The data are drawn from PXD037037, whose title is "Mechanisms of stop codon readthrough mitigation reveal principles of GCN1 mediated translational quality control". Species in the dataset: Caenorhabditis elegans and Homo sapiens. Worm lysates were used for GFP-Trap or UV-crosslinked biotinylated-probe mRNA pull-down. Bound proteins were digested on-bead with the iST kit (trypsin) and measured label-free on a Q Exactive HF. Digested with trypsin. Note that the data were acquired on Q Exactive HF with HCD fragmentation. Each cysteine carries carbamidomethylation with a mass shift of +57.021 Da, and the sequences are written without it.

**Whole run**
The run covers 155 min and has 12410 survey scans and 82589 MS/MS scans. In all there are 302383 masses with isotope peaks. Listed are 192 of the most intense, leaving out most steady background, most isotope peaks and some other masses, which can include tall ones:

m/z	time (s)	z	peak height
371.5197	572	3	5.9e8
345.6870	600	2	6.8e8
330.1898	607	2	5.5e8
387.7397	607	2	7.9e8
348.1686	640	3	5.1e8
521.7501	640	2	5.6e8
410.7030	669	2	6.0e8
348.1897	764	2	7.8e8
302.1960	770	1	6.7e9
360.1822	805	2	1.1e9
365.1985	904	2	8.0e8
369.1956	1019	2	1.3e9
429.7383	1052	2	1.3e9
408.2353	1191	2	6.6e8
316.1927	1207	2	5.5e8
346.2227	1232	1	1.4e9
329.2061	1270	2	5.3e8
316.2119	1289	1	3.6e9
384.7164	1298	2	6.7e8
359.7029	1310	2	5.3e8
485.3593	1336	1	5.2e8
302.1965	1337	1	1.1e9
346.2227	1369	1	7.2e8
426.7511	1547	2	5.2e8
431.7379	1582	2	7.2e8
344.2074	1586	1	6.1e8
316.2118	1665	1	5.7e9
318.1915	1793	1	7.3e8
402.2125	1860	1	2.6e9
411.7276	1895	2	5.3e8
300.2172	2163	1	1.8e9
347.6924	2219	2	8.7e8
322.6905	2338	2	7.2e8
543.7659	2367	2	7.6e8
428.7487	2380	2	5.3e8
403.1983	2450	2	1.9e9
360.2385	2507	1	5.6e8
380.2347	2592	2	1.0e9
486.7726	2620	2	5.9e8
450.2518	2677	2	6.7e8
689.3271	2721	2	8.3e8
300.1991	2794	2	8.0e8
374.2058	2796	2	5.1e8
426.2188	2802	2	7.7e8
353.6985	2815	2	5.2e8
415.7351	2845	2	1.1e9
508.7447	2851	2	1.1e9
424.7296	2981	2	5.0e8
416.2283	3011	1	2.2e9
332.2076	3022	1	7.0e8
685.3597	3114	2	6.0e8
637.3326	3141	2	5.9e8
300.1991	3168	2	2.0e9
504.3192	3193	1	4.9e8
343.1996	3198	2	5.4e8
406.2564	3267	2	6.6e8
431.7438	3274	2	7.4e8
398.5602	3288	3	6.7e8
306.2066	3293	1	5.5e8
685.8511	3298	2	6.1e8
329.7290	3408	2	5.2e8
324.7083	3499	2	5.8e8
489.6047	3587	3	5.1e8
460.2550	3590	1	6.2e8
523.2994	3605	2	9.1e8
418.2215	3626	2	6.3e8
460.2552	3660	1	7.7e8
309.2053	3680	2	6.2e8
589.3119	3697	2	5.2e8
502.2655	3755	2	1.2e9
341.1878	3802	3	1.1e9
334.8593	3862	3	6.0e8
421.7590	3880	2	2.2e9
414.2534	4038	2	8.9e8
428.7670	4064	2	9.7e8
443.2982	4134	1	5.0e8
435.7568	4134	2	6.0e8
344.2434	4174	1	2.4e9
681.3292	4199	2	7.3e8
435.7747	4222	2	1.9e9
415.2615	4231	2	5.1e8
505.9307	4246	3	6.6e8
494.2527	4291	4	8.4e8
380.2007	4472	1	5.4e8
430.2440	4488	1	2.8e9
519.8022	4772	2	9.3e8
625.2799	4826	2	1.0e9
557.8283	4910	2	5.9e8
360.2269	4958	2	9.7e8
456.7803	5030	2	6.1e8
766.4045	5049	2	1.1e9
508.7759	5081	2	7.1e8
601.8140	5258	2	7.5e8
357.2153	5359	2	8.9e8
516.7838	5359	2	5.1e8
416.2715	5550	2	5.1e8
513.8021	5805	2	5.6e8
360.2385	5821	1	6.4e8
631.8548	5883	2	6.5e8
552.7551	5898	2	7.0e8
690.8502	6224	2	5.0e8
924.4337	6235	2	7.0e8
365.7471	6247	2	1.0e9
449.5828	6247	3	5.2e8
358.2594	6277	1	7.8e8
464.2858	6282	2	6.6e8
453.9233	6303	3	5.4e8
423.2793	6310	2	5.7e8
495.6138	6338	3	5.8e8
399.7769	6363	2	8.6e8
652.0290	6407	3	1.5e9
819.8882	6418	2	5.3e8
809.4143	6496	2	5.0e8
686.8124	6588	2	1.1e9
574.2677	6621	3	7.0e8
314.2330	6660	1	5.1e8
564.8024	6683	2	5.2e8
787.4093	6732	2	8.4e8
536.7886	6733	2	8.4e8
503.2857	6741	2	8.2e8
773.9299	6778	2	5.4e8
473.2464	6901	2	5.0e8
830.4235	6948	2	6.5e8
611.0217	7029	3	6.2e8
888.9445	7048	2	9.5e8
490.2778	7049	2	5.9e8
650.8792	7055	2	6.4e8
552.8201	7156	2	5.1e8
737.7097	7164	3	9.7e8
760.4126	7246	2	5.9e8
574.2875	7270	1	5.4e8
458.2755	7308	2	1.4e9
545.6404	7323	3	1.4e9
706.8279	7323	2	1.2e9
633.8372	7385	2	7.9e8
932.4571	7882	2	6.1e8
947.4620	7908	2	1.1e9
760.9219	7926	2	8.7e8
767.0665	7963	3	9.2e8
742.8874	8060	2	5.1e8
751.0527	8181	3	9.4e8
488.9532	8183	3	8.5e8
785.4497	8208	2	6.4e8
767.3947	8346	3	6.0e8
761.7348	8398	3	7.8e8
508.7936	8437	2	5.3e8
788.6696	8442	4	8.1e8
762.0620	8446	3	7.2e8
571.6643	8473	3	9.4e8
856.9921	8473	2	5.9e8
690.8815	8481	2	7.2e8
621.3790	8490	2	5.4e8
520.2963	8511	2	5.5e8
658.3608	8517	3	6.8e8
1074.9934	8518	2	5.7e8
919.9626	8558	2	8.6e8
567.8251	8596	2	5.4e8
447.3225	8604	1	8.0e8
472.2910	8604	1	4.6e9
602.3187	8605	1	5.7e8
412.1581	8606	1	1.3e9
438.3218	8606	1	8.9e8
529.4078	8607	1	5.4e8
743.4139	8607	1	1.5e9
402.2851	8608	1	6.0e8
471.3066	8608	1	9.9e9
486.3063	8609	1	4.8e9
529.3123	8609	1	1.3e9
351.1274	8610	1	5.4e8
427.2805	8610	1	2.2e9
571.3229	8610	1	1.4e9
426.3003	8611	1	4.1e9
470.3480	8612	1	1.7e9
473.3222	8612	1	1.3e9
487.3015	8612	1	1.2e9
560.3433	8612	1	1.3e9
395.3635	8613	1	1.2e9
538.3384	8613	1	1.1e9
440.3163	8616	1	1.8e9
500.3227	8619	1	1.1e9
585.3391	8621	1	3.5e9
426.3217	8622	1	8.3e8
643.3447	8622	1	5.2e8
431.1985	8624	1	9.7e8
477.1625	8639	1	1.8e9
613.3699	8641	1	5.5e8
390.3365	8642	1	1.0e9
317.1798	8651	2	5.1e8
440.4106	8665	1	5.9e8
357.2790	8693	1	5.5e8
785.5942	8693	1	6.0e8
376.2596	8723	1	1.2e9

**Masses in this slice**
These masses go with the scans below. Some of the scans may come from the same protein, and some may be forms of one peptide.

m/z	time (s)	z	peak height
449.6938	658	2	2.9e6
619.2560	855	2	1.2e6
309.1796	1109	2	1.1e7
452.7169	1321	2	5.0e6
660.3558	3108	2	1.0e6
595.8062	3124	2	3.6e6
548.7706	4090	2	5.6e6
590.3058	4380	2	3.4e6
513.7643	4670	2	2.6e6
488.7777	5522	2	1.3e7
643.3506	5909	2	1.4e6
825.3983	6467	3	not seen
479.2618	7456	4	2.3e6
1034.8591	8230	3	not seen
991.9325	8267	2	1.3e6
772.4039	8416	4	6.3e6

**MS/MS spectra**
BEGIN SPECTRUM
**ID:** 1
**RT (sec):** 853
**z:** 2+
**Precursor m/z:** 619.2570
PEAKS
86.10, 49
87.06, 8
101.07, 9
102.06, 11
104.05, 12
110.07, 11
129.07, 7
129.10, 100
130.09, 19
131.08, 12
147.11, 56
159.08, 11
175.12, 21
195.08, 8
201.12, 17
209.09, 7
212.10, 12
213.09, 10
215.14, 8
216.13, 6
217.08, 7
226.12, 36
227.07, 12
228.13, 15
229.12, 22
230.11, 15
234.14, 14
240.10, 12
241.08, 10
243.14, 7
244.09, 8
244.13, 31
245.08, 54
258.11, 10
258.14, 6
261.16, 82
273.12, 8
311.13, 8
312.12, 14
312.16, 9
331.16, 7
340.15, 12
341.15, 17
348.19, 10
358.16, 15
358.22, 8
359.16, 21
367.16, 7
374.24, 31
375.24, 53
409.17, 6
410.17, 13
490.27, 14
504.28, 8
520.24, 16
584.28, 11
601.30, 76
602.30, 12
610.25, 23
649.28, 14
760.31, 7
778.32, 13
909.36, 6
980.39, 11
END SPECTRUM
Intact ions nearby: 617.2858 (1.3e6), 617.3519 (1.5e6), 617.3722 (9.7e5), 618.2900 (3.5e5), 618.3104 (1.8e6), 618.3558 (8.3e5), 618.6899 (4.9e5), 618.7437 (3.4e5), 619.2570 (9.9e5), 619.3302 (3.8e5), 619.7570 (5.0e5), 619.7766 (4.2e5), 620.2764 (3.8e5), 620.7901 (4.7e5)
Assignment: QEAMEEGDNSK - 99%
Source protein: Actin-related protein 4 (swsn-6, Q9N4N4)
Marked peaks: 87.06: immonium N, 101.07: a1, 102.06: immonium E, 104.05: immonium M, 129.10: y1-H2O, 130.09: y1-NH3, 147.11: y1, 216.13: y2-H2O, 230.11: a2, 234.14: y2, 240.10: b2-H2O, 241.08: b2-NH3, 258.11: b2, 311.13: b3-H2O, 312.12: b3-NH3, 331.16: y3-NH3, 348.19: y3, 520.24: y5, 610.25: precursor-H2O^2+, 649.28: y6, 760.31: y7-H2O, 778.32: y7, 909.36: y8, 980.39: y9

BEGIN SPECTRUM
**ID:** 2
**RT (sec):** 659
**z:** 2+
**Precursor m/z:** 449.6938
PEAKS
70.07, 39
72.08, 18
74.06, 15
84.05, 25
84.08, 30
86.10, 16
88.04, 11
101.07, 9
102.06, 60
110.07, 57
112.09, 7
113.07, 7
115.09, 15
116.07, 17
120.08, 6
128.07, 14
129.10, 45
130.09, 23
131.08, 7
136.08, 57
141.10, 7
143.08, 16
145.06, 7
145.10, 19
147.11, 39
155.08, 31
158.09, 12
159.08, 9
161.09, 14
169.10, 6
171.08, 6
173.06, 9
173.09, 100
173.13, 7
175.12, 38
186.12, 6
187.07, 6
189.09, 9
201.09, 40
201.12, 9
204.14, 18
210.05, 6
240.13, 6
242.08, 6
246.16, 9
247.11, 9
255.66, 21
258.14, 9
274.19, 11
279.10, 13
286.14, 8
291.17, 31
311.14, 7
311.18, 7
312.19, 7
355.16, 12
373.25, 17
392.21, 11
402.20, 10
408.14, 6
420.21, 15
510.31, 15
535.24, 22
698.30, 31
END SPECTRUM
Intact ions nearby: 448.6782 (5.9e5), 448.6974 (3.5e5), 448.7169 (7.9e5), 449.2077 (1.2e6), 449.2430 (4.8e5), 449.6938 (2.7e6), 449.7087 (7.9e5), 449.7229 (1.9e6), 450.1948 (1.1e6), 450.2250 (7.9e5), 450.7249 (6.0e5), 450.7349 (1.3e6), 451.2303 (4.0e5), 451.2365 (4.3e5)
Assignment: AEYDESGK - 99%
Source protein: Actin-related protein 4 (swsn-6, Q9N4N4)
Marked peaks: 84.05: immonium E-H2O, 84.08: immonium K-NH3, 88.04: immonium D, 102.06: immonium E, 129.10: y1-H2O, 130.09: y1-NH3, 136.08: immonium Y, 147.11: y1, 173.09: a2, 186.12: y2-H2O, 201.09: b2, 204.14: y2, 291.17: y3, 402.20: y4-H2O, 408.14: int EYD, 420.21: y4, 535.24: y5, 698.30: y6

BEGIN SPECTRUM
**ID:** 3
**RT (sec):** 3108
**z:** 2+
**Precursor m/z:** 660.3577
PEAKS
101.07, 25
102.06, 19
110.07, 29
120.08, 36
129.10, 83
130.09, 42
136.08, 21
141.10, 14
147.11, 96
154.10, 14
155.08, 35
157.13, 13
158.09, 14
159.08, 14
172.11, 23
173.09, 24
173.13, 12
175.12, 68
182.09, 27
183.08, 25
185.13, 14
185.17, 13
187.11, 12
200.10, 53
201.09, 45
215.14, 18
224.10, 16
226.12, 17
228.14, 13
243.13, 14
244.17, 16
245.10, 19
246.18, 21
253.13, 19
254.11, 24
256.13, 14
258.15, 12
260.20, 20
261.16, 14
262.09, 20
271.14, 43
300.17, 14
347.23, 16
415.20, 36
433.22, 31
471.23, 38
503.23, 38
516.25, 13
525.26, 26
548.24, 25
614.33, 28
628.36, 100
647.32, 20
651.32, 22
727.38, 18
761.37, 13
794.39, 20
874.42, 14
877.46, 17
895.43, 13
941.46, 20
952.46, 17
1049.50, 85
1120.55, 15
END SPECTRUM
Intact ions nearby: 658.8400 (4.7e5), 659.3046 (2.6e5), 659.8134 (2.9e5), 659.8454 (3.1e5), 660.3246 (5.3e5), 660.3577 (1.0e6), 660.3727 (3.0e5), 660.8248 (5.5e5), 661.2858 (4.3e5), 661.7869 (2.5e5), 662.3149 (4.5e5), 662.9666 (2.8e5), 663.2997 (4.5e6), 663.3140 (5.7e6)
Assignment: RQLEAEM(ox)VSLK - 90%
Source protein: DUF148 domain-containing protein (CELE_Y47G6A.15, Q65XX4)
Marked peaks: 101.07: immonium Q, 102.06: immonium E, 129.10: y1-H2O, 130.09: y1-NH3, 147.11: y1, 260.20: y2, 347.23: y3, 628.36: precursor-CH4SO^2+, 727.38: b6, 874.42: b7

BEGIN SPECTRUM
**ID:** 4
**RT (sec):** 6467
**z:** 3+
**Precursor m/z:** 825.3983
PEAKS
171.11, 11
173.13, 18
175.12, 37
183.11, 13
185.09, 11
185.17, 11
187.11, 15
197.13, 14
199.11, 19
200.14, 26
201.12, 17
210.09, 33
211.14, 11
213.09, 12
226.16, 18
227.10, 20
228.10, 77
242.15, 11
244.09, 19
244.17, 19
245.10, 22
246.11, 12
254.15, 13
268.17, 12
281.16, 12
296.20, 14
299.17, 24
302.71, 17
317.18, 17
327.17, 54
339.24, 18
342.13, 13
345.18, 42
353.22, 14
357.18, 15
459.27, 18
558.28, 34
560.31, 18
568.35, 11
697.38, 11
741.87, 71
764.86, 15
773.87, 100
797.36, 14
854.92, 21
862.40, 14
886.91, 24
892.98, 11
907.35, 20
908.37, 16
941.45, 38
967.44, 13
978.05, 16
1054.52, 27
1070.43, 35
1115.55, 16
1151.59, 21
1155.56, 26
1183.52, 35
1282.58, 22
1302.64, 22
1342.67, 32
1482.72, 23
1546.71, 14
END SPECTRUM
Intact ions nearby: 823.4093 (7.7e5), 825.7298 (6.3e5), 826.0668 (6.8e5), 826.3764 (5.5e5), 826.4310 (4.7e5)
Assignment: GSTVIQDPEPM(ox)FTIDEHTGQVR selected as M+1 - 85% / GSTVIQDPEP(ox)MFTIDEHTGQVR selected as M+1 - 10%
Source protein: WD repeat-containing protein fzy-1 (fzy-1, Q09373)
Marked peaks (top candidate): 175.12: y1, 228.10: b3-H2O, 246.11: b3, 317.18: a4, 327.17: b4-H2O, 342.13: int DPE, 345.18: b4, 357.18: int IQD, 459.27: y4, 560.31: y5, 697.38: y6, 741.87: y13-CH4SO^2+, 764.86: y13-H2O^2+, 773.87: y13^2+, 854.92: y15-CH4SO^2+, 886.91: y15^2+, 941.45: y8, 1054.52: y9, 1155.56: y10, 1302.64: y11, 1482.72: y13-CH4SO, 1546.71: y13

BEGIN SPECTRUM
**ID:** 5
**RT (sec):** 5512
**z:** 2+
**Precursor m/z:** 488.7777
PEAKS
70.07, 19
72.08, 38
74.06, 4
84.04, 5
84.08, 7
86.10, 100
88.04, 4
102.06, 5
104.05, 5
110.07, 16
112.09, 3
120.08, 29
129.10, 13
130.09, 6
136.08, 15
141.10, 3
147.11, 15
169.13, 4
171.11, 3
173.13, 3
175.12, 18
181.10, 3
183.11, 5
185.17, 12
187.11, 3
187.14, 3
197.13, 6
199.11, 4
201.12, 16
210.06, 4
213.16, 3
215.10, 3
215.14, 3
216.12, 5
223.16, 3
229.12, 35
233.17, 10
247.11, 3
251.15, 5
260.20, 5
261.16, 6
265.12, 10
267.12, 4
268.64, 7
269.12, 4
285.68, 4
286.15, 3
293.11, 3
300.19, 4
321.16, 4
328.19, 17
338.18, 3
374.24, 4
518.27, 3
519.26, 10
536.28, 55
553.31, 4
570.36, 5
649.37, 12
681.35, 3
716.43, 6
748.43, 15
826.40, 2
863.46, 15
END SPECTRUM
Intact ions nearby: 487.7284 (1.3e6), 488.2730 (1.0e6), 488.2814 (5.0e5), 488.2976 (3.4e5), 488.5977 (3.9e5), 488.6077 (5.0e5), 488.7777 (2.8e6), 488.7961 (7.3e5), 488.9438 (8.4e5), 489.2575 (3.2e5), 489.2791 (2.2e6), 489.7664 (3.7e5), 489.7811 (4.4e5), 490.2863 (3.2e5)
Assignment: IDVIPTYR - 99%
Source protein: Actin-related protein 4 (swsn-6, Q9N4N4)
Marked peaks: 70.07: immonium P, 72.08: immonium V, 74.06: immonium T, 86.10: immonium L/I, 88.04: immonium D, 112.09: immonium R-NH3, 136.08: immonium Y, 171.11: int PT-CO, 175.12: y1, 181.10: int PT-H2O, 185.17: int VI-CO, 187.11: int DV-CO, 199.11: int PT, 201.12: a2, 213.16: int VI, 215.10: int DV, 229.12: b2, 247.11: int TY-H2O, 265.12: int TY, 268.64: y4^2+, 300.19: a3, 321.16: y2-NH3, 328.19: b3, 338.18: y2, 518.27: y4-H2O, 519.26: y4-NH3, 536.28: y4, 649.37: y5, 748.43: y6, 863.46: y7

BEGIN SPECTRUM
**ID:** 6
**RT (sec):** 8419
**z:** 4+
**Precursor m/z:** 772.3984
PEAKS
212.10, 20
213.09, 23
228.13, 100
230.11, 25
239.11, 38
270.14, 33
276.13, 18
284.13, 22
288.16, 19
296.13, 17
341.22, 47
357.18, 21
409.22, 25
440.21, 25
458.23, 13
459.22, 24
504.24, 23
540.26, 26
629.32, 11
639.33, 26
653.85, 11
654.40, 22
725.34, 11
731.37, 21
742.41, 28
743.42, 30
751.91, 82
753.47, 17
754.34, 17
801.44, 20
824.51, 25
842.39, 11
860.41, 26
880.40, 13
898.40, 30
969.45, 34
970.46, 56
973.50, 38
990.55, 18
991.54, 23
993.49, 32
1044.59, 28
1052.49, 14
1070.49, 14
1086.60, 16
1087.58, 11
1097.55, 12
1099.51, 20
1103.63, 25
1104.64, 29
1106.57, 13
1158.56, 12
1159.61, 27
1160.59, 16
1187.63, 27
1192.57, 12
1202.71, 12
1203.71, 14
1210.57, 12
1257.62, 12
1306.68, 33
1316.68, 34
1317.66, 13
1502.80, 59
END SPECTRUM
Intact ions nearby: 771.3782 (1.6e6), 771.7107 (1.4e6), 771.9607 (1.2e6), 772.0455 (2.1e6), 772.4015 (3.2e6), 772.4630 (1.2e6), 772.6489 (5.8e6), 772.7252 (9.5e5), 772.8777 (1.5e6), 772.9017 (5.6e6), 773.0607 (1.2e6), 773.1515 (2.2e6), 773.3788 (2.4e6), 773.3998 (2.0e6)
Assignment: THGLMVDSGATQTSVVPVFDGYAVTHAVVK - 99%
Source protein: Actin-related protein 4 (swsn-6, Q9N4N4)
Marked peaks: 212.10: int GAT-H2O, 230.11: int GAT, 239.11: b2, 270.14: int TSV-H2O, 288.16: int TSV, 296.13: b3, 409.22: b4, 459.22: int LMVD, 540.26: b5, 639.33: b6, 653.85: y12^2+, 654.40: y6, 751.91: y14^2+, 753.47: y7, 754.34: b7, 801.44: y15^2+, 824.51: y8, 880.40: b9-H2O, 898.40: b9, 969.45: b10, 1044.59: y10, 1052.49: b11-H2O, 1070.49: b11, 1158.56: b23-H2O^2+, 1159.61: y11, 1306.68: y12, 1502.80: y14

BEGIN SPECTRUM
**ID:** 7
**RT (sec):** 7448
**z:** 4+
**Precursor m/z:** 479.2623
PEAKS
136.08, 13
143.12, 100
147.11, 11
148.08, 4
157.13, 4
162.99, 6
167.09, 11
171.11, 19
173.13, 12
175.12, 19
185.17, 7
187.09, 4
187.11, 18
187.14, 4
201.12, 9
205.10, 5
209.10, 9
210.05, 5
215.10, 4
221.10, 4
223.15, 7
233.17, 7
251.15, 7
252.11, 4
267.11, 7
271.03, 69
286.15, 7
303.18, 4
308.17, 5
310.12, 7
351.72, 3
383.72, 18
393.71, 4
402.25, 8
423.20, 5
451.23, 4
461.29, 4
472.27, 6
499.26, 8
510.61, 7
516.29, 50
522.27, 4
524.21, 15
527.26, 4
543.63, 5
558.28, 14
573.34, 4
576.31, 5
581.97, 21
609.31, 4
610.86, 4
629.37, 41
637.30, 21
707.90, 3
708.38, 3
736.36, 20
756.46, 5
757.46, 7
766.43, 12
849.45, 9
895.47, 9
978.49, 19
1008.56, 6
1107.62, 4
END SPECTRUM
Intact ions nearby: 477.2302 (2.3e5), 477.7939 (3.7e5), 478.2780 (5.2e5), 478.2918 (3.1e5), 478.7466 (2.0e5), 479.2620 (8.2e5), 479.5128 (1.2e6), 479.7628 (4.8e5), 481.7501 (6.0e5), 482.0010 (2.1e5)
Assignment: no reliable match

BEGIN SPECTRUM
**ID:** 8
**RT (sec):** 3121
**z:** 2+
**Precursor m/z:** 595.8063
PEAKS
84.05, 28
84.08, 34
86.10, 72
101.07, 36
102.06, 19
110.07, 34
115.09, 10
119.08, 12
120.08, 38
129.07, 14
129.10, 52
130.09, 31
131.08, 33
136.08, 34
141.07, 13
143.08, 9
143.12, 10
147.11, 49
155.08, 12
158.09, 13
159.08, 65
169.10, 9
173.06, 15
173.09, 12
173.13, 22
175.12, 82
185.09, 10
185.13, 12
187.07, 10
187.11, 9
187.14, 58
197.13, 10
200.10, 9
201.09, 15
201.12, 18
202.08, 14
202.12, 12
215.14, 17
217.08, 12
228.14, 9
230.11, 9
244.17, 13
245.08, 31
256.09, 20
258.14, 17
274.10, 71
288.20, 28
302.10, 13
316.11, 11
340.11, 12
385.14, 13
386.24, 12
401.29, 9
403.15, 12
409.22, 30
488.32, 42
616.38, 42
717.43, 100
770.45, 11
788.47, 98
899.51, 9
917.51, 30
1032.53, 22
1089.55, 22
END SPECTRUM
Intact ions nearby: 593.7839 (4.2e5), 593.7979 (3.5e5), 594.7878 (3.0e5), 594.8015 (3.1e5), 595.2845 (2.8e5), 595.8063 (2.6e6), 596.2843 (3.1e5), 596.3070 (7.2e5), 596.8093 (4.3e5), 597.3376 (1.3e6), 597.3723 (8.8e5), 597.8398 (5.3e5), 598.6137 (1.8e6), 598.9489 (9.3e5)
Assignment: TGDEATQSIIR - 99%
Source protein: TLDc domain-containing protein (CELE_Y39A3CL.4, A0A8S4QCF9)
Marked peaks: 84.05: immonium E-H2O, 86.10: immonium L/I, 101.07: immonium Q, 102.06: immonium E, 131.08: a2, 141.07: b2-H2O, 155.08: int AT-H2O, 158.09: y1-NH3, 159.08: b2, 173.06: int GD, 173.09: int AT, 173.13: int SI-CO, 175.12: y1, 201.09: int EA, 201.12: int SI, 202.12: int TQ-CO, 217.08: int DE-CO, 230.11: int TQ, 245.08: int DE, 256.09: b3-H2O, 274.10: b3, 288.20: y2, 302.10: int GDE, 316.11: int DEA, 385.14: b4-H2O, 401.29: y3, 403.15: b4, 488.32: y4, 616.38: y5, 717.43: y6, 770.45: y7-H2O, 788.47: y7, 899.51: y8-H2O, 917.51: y8, 1032.53: y9, 1089.55: y10

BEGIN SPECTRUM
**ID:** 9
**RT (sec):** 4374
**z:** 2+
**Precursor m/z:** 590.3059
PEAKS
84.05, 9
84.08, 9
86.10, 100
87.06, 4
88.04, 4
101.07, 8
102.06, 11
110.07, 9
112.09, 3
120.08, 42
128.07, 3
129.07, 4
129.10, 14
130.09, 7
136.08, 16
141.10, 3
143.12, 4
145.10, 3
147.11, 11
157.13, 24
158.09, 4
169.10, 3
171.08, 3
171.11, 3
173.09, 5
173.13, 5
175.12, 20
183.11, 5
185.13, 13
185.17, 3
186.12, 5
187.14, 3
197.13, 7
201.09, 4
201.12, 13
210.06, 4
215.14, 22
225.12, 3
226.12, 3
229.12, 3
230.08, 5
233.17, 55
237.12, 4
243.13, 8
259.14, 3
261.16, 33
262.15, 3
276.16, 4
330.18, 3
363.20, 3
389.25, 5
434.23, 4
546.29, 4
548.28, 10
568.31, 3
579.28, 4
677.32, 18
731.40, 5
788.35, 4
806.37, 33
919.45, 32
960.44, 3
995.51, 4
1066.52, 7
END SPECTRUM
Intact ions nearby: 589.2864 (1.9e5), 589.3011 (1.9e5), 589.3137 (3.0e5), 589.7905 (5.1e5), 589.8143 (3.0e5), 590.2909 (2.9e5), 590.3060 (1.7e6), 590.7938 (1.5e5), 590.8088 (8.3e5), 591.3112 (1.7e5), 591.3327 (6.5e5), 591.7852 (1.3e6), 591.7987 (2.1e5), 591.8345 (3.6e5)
Assignment: LFIEENATSR - 99%
Source protein: Uncharacterized protein C48B4.7 (C48B4.7, P34361)
Marked peaks: 84.05: immonium E-H2O, 86.10: immonium L/I, 87.06: immonium N, 102.06: immonium E, 112.09: immonium R-NH3, 120.08: immonium F, 145.10: int AT-CO, 158.09: y1-NH3, 173.09: int AT, 175.12: y1, 215.14: int IE-CO, 225.12: int IE-H2O, 233.17: a2, 243.13: int IE, 261.16: b2, 262.15: y2, 363.20: y3, 434.23: y4, 548.28: y5, 677.32: y6, 788.35: y7-H2O, 806.37: y7, 919.45: y8, 1066.52: y9

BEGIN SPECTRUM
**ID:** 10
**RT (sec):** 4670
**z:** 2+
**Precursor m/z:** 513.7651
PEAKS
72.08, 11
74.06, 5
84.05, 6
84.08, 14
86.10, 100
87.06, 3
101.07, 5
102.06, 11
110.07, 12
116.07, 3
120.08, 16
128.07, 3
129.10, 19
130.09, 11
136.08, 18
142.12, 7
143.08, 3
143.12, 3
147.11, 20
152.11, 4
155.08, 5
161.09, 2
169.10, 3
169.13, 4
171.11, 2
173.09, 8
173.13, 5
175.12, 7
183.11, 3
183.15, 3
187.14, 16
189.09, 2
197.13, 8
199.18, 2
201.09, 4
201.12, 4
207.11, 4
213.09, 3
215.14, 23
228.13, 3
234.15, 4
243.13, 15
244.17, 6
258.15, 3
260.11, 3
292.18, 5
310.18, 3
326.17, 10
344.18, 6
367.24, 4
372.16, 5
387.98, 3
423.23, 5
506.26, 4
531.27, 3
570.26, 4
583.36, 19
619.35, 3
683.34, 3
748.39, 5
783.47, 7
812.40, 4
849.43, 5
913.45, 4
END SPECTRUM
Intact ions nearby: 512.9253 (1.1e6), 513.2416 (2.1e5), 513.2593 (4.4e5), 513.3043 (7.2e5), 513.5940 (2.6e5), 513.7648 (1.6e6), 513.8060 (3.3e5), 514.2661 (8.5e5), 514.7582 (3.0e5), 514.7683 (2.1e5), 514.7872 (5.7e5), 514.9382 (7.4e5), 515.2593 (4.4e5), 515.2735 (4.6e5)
Assignment: LTEIM(ox)FEK - 99%
Source protein: Actin-related protein 4 (swsn-6, Q9N4N4)
Marked peaks: 74.06: immonium T, 84.05: immonium E-H2O, 84.08: immonium K-NH3, 86.10: immonium L/I, 102.06: immonium E, 120.08: immonium F, 129.10: y1-H2O, 130.09: y1-NH3, 147.11: y1, 187.14: a2, 197.13: b2-H2O, 215.14: b2, 243.13: int EI, 258.15: y2-H2O, 326.17: b3-H2O, 344.18: b3, 423.23: y3, 506.26: y4-CH4SO, 570.26: y4, 619.35: y5-CH4SO, 683.34: y5, 748.39: y6-CH4SO, 849.43: y7-CH4SO

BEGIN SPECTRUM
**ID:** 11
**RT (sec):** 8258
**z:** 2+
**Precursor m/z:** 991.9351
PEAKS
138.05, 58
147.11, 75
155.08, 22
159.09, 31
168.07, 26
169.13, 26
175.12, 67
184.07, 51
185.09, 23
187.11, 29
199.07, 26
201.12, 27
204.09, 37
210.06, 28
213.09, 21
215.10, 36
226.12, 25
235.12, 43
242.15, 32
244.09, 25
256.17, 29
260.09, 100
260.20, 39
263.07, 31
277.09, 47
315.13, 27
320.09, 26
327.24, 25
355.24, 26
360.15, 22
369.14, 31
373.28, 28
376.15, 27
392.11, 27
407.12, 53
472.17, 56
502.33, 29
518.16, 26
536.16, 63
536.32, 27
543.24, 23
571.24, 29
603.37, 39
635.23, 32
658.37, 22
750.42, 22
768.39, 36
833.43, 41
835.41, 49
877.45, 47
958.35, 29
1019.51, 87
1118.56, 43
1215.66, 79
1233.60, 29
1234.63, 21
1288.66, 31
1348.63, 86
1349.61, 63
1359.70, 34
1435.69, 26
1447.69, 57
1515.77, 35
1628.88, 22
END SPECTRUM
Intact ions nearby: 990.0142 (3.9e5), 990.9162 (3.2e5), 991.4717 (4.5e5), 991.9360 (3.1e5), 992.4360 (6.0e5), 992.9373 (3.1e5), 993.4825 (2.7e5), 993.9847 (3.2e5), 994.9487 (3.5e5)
Assignment: SGDM(ox)EVDDVWDDTELIK - 99%
Source protein: Survival motor neuron protein (smn-1, G5EC16)
Marked peaks: 147.11: y1, 159.09: immonium W, 260.09: b3, 260.20: y2, 320.09: int GDM(ox), 373.28: y3, 376.15: int M(ox)EV, 392.11: int DM(ox)E, 407.12: b4, 472.17: b5-CH4SO, 502.33: y4, 518.16: b5-H2O, 536.16: b5, 571.24: b6-CH4SO, 603.37: y5, 635.23: b6, 833.43: y7, 1019.51: y8, 1118.56: y9, 1233.60: y10, 1348.63: y11, 1447.69: y12

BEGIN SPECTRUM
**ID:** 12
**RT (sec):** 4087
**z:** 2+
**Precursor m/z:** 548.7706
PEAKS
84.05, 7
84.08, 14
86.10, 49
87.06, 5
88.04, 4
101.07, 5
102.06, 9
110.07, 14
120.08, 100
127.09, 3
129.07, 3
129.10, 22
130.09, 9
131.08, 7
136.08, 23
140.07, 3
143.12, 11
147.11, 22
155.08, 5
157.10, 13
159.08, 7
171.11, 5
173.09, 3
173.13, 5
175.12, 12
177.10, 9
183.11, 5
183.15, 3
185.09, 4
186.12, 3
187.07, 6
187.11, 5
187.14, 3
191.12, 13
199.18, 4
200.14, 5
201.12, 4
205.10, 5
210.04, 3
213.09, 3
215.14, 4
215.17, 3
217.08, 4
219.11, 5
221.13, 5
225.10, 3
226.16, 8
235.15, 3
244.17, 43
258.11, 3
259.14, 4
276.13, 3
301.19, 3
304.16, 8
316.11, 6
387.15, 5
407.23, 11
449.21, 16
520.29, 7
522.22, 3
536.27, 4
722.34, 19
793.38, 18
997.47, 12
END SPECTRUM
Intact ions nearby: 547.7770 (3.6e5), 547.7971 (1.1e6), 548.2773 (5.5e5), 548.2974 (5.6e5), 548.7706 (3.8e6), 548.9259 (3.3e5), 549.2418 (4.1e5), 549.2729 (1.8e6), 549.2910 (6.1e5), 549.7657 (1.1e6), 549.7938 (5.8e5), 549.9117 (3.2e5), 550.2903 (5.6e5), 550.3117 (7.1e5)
Assignment: VGFAGEEYPK - 99%
Source protein: Actin-related protein 4 (swsn-6, Q9N4N4)
Marked peaks: 84.05: immonium E-H2O, 84.08: immonium K-NH3, 101.07: int AG-CO, 102.06: immonium E, 120.08: immonium F, 129.07: int AG, 129.10: a2, 130.09: y1-NH3, 136.08: immonium Y, 147.11: y1, 157.10: b2, 159.08: int GE-CO, 177.10: int GF-CO, 187.07: int GE, 191.12: int FA-CO, 205.10: int GF, 219.11: int FA, 226.16: y2-H2O, 244.17: y2, 258.11: int AGE, 276.13: int GFA, 304.16: b3, 316.11: int GEE, 387.15: int AGEE, 407.23: y3, 536.27: y4, 722.34: y6, 793.38: y7, 997.47: y9

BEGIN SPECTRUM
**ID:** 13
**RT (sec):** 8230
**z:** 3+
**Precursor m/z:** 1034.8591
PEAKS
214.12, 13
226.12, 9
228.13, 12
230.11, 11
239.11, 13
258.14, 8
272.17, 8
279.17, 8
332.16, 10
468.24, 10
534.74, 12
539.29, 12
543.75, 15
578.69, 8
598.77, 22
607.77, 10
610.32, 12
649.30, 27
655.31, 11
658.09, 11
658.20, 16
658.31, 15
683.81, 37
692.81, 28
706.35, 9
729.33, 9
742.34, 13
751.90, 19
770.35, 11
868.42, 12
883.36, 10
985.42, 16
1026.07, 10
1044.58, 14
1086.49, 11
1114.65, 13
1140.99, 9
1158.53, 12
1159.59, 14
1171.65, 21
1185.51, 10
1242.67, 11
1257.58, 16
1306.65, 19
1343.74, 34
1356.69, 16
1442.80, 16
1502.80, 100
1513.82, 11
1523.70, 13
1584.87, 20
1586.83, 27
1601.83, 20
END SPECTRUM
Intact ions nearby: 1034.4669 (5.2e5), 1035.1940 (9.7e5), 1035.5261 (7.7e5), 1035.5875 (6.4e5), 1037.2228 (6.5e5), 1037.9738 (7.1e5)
Relative to scan 6, the neutral mass is about 15.99 Da heavier. The peaks in common include that scan's b2, y10, y11, y14 and y14^2+. Shifted by that mass: scan 6's b6 to 655.31, b10 to 985.42, b11 to 1086.49.
Assignment: THGLM(ox)VDSGATQTSVVPVFDGYAVTHAVVK - 90%
Source protein: Actin-related protein 4 (swsn-6, Q9N4N4)
Marked peaks: 230.11: int TQ, 239.11: b2, 534.74: b11-H2O^2+, 543.75: b11^2+, 598.77: b12-H2O^2+, 607.77: b12^2+, 649.30: b13-H2O^2+, 655.31: b6, 658.31: b13^2+, 692.81: b14-H2O^2+, 706.35: b7-CH4SO, 742.34: b15-H2O^2+, 751.90: y14^2+, 770.35: b7, 985.42: b10, 1044.58: y10, 1086.49: b11, 1159.59: y11, 1502.80: y14

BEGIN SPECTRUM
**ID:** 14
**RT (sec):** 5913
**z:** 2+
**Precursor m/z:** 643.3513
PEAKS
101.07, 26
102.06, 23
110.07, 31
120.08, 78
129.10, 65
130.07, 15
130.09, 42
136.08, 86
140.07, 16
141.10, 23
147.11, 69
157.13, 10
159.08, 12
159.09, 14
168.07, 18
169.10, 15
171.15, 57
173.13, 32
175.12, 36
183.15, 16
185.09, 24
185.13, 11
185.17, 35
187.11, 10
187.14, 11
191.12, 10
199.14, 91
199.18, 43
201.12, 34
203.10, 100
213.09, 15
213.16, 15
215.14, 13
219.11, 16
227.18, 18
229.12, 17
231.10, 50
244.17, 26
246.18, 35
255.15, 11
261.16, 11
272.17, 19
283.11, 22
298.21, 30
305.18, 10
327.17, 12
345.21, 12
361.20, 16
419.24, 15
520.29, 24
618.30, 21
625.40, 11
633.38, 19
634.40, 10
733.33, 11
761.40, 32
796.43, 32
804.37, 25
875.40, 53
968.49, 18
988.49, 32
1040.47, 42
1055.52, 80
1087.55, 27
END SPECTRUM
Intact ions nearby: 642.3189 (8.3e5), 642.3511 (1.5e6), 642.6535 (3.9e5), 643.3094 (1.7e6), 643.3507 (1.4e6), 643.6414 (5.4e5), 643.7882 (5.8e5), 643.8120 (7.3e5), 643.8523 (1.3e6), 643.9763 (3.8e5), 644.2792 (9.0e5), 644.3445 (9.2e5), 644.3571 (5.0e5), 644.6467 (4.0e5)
Assignment: VVVIAADQEWR - 99%
Source protein: TLDc domain-containing protein (CELE_Y39A3CL.4, A0A8S4QCF9)
Marked peaks: 101.07: immonium Q, 102.06: immonium E, 159.09: immonium W, 171.15: a2, 175.12: y1, 199.14: b2, 298.21: b3, 361.20: y2, 618.30: y4, 733.33: y5, 804.37: y6, 875.40: y7, 988.49: y8, 1087.55: y9
Looks chimeric with: TESGDYLTFPR (2+), giving 231.10: b2, 272.17: y2, 419.24: y3, 520.29: y4, 796.43: y6, 1055.52: y9

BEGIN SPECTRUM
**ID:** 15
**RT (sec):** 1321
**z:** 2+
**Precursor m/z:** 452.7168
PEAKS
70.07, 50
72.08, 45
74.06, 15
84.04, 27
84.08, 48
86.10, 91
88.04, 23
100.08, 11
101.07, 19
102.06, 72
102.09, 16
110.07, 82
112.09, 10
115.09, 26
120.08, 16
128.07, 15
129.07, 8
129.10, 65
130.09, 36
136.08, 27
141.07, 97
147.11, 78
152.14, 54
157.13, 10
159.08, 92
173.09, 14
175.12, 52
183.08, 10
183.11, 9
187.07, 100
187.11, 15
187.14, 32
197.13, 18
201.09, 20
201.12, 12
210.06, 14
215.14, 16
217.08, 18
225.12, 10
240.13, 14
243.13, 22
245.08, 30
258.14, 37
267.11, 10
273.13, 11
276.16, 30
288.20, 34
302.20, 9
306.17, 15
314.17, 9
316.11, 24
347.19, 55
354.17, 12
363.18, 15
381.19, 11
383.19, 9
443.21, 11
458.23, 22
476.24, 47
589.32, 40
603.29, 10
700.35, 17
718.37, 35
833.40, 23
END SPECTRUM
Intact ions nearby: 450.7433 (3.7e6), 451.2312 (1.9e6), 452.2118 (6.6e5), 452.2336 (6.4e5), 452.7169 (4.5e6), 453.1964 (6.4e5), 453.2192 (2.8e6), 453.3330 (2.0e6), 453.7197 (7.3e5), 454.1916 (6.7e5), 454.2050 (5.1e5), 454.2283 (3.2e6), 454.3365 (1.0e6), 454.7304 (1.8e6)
Assignment: ADELEAEK - 99%
Source protein: DUF148 domain-containing protein (CELE_Y47G6A.15, Q65XX4)
Marked peaks: 84.04: immonium E-H2O, 84.08: immonium K-NH3, 86.10: immonium L/I, 88.04: immonium D, 102.06: immonium E, 129.10: y1-H2O, 130.09: y1-NH3, 147.11: y1, 159.08: a2, 187.07: b2, 258.14: y2-H2O, 276.16: y2, 314.17: int LEA, 316.11: b3, 347.19: y3, 443.21: int ELEA, 458.23: y4-H2O, 476.24: y4, 589.32: y5, 700.35: y6-H2O, 718.37: y6

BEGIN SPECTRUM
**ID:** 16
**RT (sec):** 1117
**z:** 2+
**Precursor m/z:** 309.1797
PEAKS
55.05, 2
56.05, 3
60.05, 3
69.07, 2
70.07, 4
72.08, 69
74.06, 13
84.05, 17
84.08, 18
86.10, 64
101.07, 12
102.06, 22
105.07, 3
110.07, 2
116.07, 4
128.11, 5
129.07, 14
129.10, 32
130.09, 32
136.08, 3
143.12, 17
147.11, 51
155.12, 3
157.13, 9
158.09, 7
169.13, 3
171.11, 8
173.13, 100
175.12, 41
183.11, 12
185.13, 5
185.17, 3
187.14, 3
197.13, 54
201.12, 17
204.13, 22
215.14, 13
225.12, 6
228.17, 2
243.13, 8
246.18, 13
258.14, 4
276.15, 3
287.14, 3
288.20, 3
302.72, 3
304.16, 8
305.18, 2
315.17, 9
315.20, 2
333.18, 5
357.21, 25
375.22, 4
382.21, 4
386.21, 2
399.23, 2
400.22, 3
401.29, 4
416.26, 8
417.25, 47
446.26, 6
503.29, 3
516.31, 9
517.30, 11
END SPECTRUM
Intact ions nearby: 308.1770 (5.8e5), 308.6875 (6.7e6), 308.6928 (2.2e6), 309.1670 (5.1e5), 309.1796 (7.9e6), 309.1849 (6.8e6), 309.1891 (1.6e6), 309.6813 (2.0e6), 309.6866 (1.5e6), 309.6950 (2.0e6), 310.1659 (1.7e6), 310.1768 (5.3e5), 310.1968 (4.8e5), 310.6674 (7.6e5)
Assignment: no peptide assigned

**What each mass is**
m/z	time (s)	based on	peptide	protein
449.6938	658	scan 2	AEYDESGK	swsn-6
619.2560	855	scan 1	QEAMEEGDNSK	swsn-6
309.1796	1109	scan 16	unknown	-
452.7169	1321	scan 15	ADELEAEK	DUF148 domain-containing protein (Q65XX4)
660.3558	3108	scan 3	RQLEAEM(ox)VSLK	DUF148 domain-containing protein (Q65XX4)
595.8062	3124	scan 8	TGDEATQSIIR	TLDc domain-containing protein (A0A8S4QCF9)
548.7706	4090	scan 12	VGFAGEEYPK	swsn-6
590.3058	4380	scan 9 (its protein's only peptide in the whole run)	LFIEENATSR	C48B4.7 (rests on one peptide)
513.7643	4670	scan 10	LTEIM(ox)FEK	swsn-6
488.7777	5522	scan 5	IDVIPTYR	swsn-6
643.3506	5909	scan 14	VVVIAADQEWR	TLDc domain-containing protein (A0A8S4QCF9)
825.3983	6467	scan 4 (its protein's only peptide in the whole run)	GSTVIQDPEPM(ox)FTIDEHTGQVR selected as M+1 (site uncertain)	fzy-1 (rests on one peptide)
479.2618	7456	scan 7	unknown	-
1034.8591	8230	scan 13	THGLM(ox)VDSGATQTSVVPVFDGYAVTHAVVK	swsn-6
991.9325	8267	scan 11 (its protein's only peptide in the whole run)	SGDM(ox)EVDDVWDDTELIK	smn-1 (rests on one peptide)
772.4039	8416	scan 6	THGLMVDSGATQTSVVPVFDGYAVTHAVVK	swsn-6

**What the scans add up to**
- Scans 1, 2, 5, 6, 10, 12 and 13: 6 peptides of Actin-related protein 4 (swsn-6, Q9N4N4). These scans cover residues 25-34, 55-65, 142-149, 171-200, 221-228 and 421-428 of its 436 residues.
- Scans 3 and 15: 2 peptides of DUF148 domain-containing protein (CELE_Y47G6A.15, Q65XX4). These scans cover residues 74-92 of its 278 residues.
- Scans 8 and 14: 2 peptides of TLDc domain-containing protein (CELE_Y39A3CL.4, A0A8S4QCF9). These scans cover residues 146-156 and 260-270 of its 415 residues.